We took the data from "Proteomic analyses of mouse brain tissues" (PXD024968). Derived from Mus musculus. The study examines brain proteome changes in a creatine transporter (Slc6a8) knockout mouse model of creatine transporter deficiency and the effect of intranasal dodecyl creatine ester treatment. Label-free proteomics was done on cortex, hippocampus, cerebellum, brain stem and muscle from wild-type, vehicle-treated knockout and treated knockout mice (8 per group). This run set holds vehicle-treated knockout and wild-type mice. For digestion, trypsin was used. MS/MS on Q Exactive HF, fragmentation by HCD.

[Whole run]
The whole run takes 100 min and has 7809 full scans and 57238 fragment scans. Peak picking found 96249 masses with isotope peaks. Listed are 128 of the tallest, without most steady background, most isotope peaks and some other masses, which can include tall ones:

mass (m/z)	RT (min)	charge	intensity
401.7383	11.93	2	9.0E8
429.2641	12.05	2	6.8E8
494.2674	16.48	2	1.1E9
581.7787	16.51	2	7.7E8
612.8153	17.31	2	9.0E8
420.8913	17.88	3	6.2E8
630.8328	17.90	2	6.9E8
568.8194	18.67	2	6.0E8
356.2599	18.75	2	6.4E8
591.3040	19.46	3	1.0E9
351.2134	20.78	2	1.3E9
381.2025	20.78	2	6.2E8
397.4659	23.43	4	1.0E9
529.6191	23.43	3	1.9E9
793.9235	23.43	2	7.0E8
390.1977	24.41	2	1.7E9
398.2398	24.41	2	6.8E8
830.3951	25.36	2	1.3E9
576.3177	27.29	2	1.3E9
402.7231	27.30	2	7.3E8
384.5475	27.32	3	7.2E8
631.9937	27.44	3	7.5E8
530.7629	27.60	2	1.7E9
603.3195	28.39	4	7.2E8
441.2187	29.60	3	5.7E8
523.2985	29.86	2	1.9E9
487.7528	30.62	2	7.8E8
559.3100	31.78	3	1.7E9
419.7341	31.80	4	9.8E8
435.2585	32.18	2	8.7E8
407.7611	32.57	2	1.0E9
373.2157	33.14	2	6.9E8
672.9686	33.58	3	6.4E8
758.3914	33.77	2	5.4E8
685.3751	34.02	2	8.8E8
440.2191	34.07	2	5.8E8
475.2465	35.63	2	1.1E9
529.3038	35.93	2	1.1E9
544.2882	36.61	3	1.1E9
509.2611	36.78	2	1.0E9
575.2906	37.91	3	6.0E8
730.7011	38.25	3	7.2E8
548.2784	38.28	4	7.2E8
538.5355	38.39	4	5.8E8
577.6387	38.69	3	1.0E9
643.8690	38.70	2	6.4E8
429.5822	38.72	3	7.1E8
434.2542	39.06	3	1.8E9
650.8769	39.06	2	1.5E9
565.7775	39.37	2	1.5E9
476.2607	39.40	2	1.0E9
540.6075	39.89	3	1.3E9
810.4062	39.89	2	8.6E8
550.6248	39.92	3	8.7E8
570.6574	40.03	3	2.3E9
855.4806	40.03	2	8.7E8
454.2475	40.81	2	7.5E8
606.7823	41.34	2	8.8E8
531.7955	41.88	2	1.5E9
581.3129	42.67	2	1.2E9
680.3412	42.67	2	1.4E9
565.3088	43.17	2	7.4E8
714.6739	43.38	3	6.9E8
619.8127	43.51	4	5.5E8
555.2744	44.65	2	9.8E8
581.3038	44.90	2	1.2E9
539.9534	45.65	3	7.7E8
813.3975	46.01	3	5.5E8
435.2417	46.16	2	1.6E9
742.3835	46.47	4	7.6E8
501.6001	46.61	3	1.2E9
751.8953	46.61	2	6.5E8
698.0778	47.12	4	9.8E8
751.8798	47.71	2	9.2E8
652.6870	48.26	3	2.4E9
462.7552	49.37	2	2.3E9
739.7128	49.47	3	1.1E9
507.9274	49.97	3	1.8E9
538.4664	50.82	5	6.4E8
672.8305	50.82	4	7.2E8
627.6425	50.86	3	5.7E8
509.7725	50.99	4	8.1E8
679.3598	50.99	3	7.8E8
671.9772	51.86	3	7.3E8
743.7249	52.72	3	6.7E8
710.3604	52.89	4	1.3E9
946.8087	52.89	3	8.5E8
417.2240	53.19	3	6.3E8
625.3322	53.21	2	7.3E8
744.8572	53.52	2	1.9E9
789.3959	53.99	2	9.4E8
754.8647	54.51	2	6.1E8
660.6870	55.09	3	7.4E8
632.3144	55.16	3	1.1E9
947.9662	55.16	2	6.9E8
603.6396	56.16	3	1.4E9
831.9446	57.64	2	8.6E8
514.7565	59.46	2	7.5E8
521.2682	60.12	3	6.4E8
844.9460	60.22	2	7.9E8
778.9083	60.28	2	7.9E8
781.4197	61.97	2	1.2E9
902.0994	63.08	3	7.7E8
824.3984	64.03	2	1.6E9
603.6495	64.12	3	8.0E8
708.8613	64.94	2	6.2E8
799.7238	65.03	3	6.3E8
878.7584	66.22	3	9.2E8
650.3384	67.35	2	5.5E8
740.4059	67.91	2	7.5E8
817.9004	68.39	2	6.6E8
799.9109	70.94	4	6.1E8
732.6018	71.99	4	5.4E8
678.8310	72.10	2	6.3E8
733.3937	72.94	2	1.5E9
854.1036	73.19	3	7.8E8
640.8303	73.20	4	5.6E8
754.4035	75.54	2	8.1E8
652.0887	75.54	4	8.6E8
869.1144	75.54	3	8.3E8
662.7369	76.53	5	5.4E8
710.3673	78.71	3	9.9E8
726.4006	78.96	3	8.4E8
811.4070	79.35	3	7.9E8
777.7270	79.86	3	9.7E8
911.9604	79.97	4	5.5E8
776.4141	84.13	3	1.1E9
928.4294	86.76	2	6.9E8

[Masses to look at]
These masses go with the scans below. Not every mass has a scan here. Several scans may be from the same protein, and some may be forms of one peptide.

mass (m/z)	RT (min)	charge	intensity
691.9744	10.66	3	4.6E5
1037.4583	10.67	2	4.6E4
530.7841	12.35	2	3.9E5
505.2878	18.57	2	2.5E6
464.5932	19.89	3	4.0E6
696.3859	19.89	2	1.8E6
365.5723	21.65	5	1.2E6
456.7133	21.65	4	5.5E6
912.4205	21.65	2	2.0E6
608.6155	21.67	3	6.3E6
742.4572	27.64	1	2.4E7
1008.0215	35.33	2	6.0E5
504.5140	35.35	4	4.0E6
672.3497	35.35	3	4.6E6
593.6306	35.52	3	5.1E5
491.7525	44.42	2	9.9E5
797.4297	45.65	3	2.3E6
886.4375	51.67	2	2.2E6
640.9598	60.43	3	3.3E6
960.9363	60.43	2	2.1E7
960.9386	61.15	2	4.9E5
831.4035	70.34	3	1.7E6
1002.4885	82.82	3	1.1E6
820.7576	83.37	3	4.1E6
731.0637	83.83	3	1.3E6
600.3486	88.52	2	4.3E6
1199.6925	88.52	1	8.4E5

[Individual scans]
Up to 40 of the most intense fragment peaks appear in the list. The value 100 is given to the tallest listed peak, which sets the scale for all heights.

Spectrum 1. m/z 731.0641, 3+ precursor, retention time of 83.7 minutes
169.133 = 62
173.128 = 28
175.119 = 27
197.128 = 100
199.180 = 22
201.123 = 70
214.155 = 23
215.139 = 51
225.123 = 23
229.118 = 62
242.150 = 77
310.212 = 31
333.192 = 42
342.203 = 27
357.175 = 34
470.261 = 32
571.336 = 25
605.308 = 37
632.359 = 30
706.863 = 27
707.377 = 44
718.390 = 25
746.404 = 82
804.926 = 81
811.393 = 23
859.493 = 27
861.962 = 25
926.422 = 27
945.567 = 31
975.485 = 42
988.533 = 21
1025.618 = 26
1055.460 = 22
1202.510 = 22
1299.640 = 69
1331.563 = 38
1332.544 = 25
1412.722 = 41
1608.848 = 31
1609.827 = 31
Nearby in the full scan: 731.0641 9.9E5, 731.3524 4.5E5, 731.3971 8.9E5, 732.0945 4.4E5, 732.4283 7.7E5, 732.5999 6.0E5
Peptide call: LDIQLPVISDDFKFQVWK (0.90)
Marked peaks:
804.926 y13++
201.123 a2
1299.640 y10
229.118 b2
333.192 y2
1412.722 y11
357.175 internal DIQ
470.261 b4
1608.848 y13
310.212 internal LPV
342.203 b3
706.863 y11++

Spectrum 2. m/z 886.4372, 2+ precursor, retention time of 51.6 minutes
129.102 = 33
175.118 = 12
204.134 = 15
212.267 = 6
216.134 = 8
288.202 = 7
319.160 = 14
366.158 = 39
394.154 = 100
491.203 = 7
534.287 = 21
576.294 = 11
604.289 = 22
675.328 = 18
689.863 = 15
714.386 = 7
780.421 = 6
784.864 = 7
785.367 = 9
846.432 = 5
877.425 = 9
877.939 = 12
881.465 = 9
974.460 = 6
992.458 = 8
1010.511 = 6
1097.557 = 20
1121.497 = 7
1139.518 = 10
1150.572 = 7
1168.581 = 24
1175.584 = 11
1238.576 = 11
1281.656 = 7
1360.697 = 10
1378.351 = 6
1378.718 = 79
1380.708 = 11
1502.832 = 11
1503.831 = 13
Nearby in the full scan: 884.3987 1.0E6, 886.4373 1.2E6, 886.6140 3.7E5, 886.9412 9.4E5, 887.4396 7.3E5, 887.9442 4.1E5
Peptide call: C(+39.99)LHPLASETFVSKDGK (0.70)
Marked peaks:
394.154 b3
1378.718 y13
366.158 a3
129.102 y1-H2O
1168.581 y11
604.289 b5
534.287 y5
1097.557 y10
675.328 b6
689.863 y13++
204.134 y2
319.160 y3
576.294 a5
1238.576 b11
1139.518 b10
1360.697 y13-H2O
785.367 b14++ iso1
881.465 y8
877.425 precursor-H2O++
216.134 internal SK
992.458 b9
1121.497 b10-H2O
1281.656 y12
491.203 b4
784.864 b14++
1150.572 y11-H2O
780.421 y7
1010.511 y9

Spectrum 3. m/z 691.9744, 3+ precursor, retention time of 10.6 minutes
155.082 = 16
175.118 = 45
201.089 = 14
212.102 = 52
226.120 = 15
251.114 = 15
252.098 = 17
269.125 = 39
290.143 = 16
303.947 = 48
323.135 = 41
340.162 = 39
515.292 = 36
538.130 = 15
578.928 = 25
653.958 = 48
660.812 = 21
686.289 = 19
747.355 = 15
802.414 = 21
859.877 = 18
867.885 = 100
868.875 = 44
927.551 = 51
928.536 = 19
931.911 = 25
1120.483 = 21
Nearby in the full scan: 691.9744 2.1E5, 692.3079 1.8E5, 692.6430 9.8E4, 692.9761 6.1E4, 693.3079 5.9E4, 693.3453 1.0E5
Peptide call: NPGAPNC(+57.02)DKTGC(+57.02)GETPKN(+0.98)R (0.90)
Marked peaks:
867.885 y15++
212.102 b2
653.958 y18+++
175.118 y1
323.135 b4-NH3
340.162 b4
269.125 b3
515.292 y4
931.911 y17++
802.414 y7
686.289 precursor-NH3+++
252.098 b3-NH3
155.082 internal PG
290.143 y2
251.114 b3-H2O
226.120 internal PGA

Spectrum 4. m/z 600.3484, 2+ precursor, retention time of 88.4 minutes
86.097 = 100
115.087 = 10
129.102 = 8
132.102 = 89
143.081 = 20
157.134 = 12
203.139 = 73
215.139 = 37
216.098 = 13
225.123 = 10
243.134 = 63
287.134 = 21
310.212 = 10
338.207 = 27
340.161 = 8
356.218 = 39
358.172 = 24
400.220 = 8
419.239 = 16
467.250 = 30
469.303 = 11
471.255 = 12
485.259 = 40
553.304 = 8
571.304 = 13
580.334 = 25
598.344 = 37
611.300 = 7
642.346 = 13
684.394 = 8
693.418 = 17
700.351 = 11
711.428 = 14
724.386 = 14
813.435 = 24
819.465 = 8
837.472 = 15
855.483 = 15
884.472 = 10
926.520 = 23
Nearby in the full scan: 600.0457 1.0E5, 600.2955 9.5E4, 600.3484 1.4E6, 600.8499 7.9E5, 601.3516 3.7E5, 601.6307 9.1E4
Peptide call: ELIEIISGAAAL (0.99)
Marked peaks:
86.097 Imm-L/I
132.102 y1
203.139 y2
243.134 b2
485.259 b4
356.218 b3
598.344 b5
215.139 a2
467.250 b4-H2O
338.207 b3-H2O
580.334 b5-H2O
926.520 b9
287.134 internal SGAA
143.081 internal AA
693.418 b6-H2O
855.483 b8
837.472 b8-H2O
711.428 b6
216.098 internal SGA
471.255 y6-H2O
469.303 internal LIEI
225.123 b2-H2O
115.087 internal AA-CO

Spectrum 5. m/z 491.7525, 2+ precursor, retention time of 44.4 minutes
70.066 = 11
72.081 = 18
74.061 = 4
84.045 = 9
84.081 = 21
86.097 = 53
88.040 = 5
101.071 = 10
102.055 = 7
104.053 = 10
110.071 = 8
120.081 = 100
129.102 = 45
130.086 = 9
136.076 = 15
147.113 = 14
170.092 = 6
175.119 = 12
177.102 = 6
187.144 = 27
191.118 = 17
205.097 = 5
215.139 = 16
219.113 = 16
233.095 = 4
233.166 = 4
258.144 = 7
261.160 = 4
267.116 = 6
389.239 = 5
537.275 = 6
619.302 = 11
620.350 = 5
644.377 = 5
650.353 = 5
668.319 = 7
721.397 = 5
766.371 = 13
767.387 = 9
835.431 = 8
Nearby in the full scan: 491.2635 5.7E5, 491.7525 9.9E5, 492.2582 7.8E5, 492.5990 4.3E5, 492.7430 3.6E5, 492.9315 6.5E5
Peptide call: FGQNFLEK (0.99)
Marked peaks:
120.081 Imm-F
86.097 Imm-L/I
129.102 y1-H2O
84.081 Imm-K-NH3
147.113 y1
101.071 Imm-Q
84.045 Imm-E-H2O
130.086 y1-NH3
835.431 y7
258.144 y2-H2O
102.055 Imm-E
177.102 a2
205.097 b2
389.239 y3
650.353 y5

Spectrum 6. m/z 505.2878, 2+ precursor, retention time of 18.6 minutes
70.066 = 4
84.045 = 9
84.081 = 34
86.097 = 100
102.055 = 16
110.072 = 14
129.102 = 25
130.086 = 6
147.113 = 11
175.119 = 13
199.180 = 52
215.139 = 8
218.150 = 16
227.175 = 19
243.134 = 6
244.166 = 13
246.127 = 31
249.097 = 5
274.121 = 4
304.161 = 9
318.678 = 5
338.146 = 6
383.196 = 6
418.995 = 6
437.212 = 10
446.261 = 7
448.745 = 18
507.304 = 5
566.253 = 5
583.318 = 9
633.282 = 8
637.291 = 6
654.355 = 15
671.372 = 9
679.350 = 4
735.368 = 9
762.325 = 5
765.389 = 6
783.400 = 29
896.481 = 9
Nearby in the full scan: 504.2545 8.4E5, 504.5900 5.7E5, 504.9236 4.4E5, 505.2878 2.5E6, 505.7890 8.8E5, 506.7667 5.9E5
Peptide call: ILEAHVEAK (0.99)
Marked peaks:
86.097 Imm-L/I
199.180 a2
84.081 Imm-K-NH3
783.400 y7
129.102 y1-H2O
227.175 b2
448.745 y8++
218.150 y2
102.055 Imm-E
654.355 y6
110.072 Imm-H
147.113 y1
437.212 internal EAHV
896.481 y8
583.318 y5
84.045 Imm-E-H2O
215.139 internal LE-CO
446.261 y4
383.196 y7-H2O++
243.134 internal LE
765.389 y7-H2O
338.146 internal EAH
130.086 y1-NH3
318.678 y6-H2O++

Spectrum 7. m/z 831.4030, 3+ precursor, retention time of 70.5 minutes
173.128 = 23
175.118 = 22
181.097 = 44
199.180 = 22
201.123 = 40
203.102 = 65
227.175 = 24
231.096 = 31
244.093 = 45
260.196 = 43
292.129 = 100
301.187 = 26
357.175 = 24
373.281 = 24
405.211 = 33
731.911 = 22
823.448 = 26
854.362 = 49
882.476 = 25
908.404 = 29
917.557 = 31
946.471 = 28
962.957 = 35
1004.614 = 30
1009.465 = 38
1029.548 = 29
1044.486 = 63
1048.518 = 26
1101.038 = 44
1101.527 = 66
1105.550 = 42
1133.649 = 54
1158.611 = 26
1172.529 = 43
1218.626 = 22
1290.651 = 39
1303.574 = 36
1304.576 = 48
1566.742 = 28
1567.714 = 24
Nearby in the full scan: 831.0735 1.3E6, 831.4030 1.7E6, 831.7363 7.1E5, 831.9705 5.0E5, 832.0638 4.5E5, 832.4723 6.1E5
Peptide call: YQLYTGAEPTTSEFTVLMHGPK with a sodium ion in place of a proton (+21.982 Da) (unlocalised) (0.40)
Marked peaks:
292.129 b2
1044.486 y19++
1101.038 y20++
962.957 y18++
405.211 b3
908.404 b8-H2O
1029.548 y9
1566.742 y14
301.187 y3
882.476 y8

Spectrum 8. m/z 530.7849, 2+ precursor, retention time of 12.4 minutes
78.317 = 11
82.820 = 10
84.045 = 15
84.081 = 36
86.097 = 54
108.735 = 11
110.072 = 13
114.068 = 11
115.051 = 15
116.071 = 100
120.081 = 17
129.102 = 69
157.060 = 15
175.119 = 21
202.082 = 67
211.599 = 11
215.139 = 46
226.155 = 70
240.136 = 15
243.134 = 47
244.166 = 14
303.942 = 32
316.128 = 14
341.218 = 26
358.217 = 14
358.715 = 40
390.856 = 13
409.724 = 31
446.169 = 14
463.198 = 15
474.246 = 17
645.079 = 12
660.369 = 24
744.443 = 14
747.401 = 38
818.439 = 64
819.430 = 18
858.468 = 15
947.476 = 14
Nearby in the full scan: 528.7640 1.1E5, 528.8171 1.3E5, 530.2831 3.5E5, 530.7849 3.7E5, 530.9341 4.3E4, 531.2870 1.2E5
Peptide call: LEASEEKVR (0.99)
Marked peaks:
818.439 y7
86.097 Imm-L/I
243.134 b2
215.139 a2
747.401 y6
84.081 Imm-K-NH3
409.724 y7++
660.369 y5
175.119 y1
474.246 y8++
84.045 Imm-E-H2O
947.476 y8

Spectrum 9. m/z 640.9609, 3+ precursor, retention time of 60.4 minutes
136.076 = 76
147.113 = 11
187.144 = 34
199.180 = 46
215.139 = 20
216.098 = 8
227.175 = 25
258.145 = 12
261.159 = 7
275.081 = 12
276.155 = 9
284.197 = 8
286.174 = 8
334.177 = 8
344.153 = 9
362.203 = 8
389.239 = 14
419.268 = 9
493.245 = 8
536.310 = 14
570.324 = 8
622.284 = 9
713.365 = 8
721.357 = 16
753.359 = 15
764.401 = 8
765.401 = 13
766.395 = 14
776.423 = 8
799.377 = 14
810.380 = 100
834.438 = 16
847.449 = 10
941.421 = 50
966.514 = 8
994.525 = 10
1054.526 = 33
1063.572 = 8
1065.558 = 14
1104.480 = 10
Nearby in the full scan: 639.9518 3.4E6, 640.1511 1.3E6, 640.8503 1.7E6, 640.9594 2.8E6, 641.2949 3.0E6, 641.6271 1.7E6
Peptide call: LLSQQC(+57.02)SYMGGC(+57.02)FLEK (0.99)
Marked peaks:
810.380 y7
136.076 Imm-Y
941.421 y8
199.180 a2
227.175 b2
753.359 y6
389.239 y3
799.377 b7-H2O
536.310 y4
275.081 internal GGC(+57.02)
258.145 y2-H2O
147.113 y1
1104.480 y9
276.155 y2
344.153 internal SQQ
216.098 internal SQ
570.324 b5
261.159 internal FL
Probably co-isolated: ILGYIVEMQSK (2+, m/z 640.85): b3 284.197, y3 362.203, y4 493.245, y5 622.284, y6 721.357, y7 834.438, y9 1054.526

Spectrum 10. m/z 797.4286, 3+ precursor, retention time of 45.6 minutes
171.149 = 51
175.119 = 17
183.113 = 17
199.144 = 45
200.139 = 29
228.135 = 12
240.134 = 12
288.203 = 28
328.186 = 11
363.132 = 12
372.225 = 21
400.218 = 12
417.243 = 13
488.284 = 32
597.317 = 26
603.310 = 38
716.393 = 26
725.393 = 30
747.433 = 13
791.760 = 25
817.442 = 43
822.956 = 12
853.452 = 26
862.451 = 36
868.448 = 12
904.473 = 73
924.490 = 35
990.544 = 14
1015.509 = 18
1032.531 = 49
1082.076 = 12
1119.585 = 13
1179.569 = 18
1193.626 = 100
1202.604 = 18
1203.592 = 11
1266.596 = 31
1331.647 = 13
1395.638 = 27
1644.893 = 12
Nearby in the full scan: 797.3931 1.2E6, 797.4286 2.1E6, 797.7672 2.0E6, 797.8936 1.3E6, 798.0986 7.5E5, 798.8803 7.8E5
Peptide call: QVASMTKPTTIIEKN(+0.98)GDTITIK (0.90)
Marked peaks:
862.451 y8
200.139 a2
791.760 precursor-NH3+++
1015.509 b19++
990.544 y9
1119.585 y10
747.433 y7
822.956 y15++
1082.076 y20++
228.135 b2
1644.893 y15

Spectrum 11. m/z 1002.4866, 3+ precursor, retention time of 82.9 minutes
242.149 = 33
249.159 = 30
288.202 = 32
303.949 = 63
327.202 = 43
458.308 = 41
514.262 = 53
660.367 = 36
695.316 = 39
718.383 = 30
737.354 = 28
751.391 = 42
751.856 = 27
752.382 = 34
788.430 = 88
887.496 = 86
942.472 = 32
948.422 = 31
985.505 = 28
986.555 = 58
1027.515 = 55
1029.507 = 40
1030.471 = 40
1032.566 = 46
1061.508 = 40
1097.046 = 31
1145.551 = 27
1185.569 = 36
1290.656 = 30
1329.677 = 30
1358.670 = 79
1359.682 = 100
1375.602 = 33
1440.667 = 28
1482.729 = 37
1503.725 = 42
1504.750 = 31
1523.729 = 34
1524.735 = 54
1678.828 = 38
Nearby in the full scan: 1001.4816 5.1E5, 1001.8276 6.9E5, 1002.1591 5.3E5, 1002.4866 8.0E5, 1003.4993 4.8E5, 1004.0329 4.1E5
Peptide call: LPAQSIWC(+57.02)C(+57.02)C(+57.02)VLEN(+0.98)GDIVVGASDGIIR as its M+2 isotope (0.85); alternatively LPAQSIWC(+57.02)C(+57.02)C(+57.02)VLENGDIVVGASDGIIR as its M+3 isotope (0.05)
Either deamidation, or the instrument picked a heavier isotope.
Marked peaks (first sequence):
788.430 y8
887.496 y9
986.555 y10
327.202 internal VVGA
458.308 y4
660.367 y6
1375.602 b11
288.202 y2

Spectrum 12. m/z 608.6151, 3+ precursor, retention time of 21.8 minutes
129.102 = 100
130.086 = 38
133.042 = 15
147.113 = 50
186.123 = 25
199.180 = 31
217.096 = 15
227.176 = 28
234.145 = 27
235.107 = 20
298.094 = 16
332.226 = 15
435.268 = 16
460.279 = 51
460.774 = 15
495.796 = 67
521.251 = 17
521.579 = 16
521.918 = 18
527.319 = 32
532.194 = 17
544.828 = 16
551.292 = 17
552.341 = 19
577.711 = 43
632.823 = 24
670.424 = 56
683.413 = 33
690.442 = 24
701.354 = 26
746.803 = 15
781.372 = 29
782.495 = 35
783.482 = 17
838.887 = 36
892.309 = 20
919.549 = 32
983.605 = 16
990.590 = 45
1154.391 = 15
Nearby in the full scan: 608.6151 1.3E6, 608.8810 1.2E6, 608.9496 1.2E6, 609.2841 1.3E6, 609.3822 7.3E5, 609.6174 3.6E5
Peptide call: FDC(+57.02)HYC(+57.02)RDPLQGKK (0.99)
Marked peaks:
129.102 y1-H2O
670.424 y6
460.279 y4
147.113 y1
577.711 b8++
130.086 y1-NH3
838.887 y13++
781.372 y12++
701.354 y11++
632.823 y10++
235.107 a2
521.251 y12+++
551.292 y9++
332.226 y3
133.042 Imm-C(cam)
746.803 b11++
1154.391 b8
Probably co-isolated: LLAHVRPPVSK (2+, m/z 608.88): b2 227.176, y2 234.145, b4 435.268, y5 527.319, y6 683.413, b6 690.442, y8 919.549, b9 983.605

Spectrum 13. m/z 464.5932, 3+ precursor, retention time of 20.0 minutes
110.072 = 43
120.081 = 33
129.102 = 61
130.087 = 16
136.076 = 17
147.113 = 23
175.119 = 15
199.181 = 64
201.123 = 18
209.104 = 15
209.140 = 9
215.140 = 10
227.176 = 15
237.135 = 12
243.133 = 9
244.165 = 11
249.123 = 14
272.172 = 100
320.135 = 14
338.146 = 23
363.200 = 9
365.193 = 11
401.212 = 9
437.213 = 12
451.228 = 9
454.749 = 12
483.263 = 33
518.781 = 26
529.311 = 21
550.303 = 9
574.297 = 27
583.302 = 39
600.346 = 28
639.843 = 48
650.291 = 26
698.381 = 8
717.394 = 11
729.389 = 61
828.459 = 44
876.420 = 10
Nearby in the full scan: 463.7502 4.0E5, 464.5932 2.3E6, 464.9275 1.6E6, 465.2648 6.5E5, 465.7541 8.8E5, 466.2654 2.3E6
Against scan 6, the neutral mass is about 382.20 Da heavier. Shared peaks include scan 6's b2. Moved by the same mass, divided by the ion's charge: scan 6's y1 to 529.311 (y4 here), y2 to 600.346 (y5 here), y4 to 828.459 (y7 here), y8++ to 639.843 (y11++ here).
Peptide call: ILEAHVEAKEPR (0.99)
Marked peaks:
272.172 y2
199.181 a2
729.389 y6
639.843 y11++
828.459 y7
110.072 Imm-H
583.302 y10++
483.263 y8++
600.346 y5
574.297 y10-H2O++
518.781 y9++
338.146 internal EAH
529.311 y4
175.119 y1
227.176 b2
209.104 internal AH
320.135 internal EAH-H2O
437.213 internal EAHV
237.135 internal HV
215.140 internal LE-CO
451.228 internal LEAH
243.133 internal LE
209.140 internal HV-CO
401.212 y3

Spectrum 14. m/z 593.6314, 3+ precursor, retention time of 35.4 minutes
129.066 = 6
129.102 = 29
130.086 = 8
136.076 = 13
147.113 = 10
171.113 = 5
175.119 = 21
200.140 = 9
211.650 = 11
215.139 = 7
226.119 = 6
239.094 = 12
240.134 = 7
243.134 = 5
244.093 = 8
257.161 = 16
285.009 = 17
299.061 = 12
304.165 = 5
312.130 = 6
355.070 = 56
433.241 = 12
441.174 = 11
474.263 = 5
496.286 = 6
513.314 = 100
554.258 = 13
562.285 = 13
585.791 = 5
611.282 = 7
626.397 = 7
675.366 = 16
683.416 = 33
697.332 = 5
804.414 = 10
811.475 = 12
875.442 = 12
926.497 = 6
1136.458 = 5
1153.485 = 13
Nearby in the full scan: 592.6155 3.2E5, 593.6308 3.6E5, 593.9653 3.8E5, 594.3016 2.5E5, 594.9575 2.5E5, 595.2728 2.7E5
Peptide call: SSHELGNQDQGIPQLR (0.99)
Marked peaks:
513.314 y4
683.416 y6
175.119 y1
257.161 y4++
1153.485 b11
554.258 b5
811.475 y7
441.174 b4
244.093 internal QD
215.139 internal EL-CO
611.282 b6
626.397 y5
496.286 y4-NH3
226.119 internal PQ
926.497 y8
312.130 b3
243.134 internal EL
1136.458 b11-NH3
171.113 internal LG

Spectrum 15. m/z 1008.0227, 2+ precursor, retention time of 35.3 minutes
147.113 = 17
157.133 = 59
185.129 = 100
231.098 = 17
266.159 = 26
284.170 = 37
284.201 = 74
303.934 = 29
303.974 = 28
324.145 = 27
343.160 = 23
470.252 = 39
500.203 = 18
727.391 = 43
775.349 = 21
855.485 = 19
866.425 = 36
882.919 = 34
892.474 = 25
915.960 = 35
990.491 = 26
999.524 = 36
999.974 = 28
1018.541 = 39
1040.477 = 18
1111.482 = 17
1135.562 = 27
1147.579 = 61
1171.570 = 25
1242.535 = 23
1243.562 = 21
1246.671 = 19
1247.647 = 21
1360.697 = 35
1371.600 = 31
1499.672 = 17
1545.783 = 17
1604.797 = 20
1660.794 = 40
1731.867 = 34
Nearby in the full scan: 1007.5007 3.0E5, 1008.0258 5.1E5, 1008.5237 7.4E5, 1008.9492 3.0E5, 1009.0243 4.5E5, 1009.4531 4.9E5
Peptide call: AIVAGDQNVEYKGTVWHK (0.99)
Marked peaks:
185.129 b2
284.201 b3
1147.579 y9
157.133 a2
727.391 y6
1660.794 y14
1018.541 y8
470.252 y3
284.170 y2
999.524 precursor-NH3++
866.425 b16++
1360.697 y11
915.960 y16++
1731.867 b16
324.145 internal WH
266.159 y2-H2O
343.160 internal NVE
1246.671 y10
855.485 y7
147.113 y1
1545.783 b15

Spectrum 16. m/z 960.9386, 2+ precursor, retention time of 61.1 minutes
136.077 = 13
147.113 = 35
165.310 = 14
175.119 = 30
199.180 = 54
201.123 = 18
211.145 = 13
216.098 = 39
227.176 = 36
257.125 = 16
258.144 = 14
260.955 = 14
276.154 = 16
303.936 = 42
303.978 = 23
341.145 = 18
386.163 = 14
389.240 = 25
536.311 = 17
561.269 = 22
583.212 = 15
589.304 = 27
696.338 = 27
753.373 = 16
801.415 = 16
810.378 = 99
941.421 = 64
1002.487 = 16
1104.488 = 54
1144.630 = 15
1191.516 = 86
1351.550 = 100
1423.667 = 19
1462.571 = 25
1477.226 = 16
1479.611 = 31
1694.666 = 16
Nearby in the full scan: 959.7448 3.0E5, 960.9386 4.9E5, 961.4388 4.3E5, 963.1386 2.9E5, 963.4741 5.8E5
Same neutral mass as scan 9, in a different charge state. Shared peaks include that scan's b2, y1, y2, y3, y4, y7, y8 and y9.
Peptide call: LLSQQC(+57.02)SYMGGC(+57.02)FLEK (0.99)
Marked peaks:
1351.550 y11
810.378 y7
1191.516 y10
941.421 y8
1104.488 y9
199.180 a2
216.098 internal SQ
227.176 b2
147.113 y1
1479.611 y12
696.338 y5
389.240 y3
1462.571 y12-NH3
201.123 internal LS
536.311 y4
276.154 y2
257.125 internal QQ
258.144 y2-H2O
136.077 Imm-Y

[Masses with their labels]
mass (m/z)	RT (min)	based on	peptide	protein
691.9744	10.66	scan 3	NPGAPNC(+57.02)DKTGC(+57.02)GETPKN(+0.98)R	Srl
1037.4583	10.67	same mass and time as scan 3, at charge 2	NPGAPNC(+57.02)DKTGC(+57.02)GETPKN(+0.98)R	Srl
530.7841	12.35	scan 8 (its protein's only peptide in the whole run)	LEASEEKVR	Hars1 (rests on one peptide)
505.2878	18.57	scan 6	ILEAHVEAK	Trim72
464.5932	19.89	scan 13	ILEAHVEAKEPR	Trim72
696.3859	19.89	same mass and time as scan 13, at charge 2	ILEAHVEAKEPR	Trim72
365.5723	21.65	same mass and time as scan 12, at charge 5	FDC(+57.02)HYC(+57.02)RDPLQGKK	Fhl1
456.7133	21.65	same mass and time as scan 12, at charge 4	FDC(+57.02)HYC(+57.02)RDPLQGKK	Fhl1
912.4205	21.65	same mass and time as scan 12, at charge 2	FDC(+57.02)HYC(+57.02)RDPLQGKK	Fhl1
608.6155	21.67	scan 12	FDC(+57.02)HYC(+57.02)RDPLQGKK	Fhl1
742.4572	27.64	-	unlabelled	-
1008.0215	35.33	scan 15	AIVAGDQNVEYKGTVWHK	Fhl1
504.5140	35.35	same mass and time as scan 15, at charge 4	AIVAGDQNVEYKGTVWHK	Fhl1
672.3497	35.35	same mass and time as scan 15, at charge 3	AIVAGDQNVEYKGTVWHK	Fhl1
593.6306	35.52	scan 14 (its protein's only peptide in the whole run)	SSHELGNQDQGIPQLR	Gimap4 (rests on one peptide)
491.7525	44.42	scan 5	FGQNFLEK	Srl
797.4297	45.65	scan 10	QVASMTKPTTIIEKN(+0.98)GDTITIK	Fabp3
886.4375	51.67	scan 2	C(+39.99)LHPLASETFVSKDGK (uncertain)	Fhl1, if the peptide is right
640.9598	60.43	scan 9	LLSQQC(+57.02)SYMGGC(+57.02)FLEK	Srl
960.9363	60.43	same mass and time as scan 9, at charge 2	LLSQQC(+57.02)SYMGGC(+57.02)FLEK	Srl
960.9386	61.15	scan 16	LLSQQC(+57.02)SYMGGC(+57.02)FLEK	Srl
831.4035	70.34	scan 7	YQLYTGAEPTTSEFTVLMHGPK, carrying a sodium ion in place of a proton (+21.982 Da) at an undetermined site (only a guess)	Srl, if the peptide is right
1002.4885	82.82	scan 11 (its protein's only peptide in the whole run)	LPAQSIWC(+57.02)C(+57.02)C(+57.02)VLEN(+0.98)GDIVVGASDGIIR as its M+2 isotope	Plaa (rests on one peptide)
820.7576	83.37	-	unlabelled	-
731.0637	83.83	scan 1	LDIQLPVISDDFKFQVWK	Trim72
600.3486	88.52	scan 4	ELIEIISGAAAL	Atp5f1c
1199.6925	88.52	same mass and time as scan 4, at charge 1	ELIEIISGAAAL	Atp5f1c

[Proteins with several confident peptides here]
- Scans 1, 6 and 13: 3 peptides of Tripartite motif-containing protein 72 (Trim72, Q1XH17). These scans cover residues 261-278 and 390-401 of its 477 residues.
- Scans 3, 5, 9 and 16: 3 peptides of Sarcalumenin (Srl, Q7TQ48). These scans cover residues 164-171, 414-429 and 450-468 of its 472 residues. Scan 7 may belong here too.
- Scans 12 and 15: 2 peptides of Four and a half LIM domains protein 1 (Fhl1, P97447). These scans cover residues 5-18 and 107-124 of its 280 residues. Scan 2 may belong here too.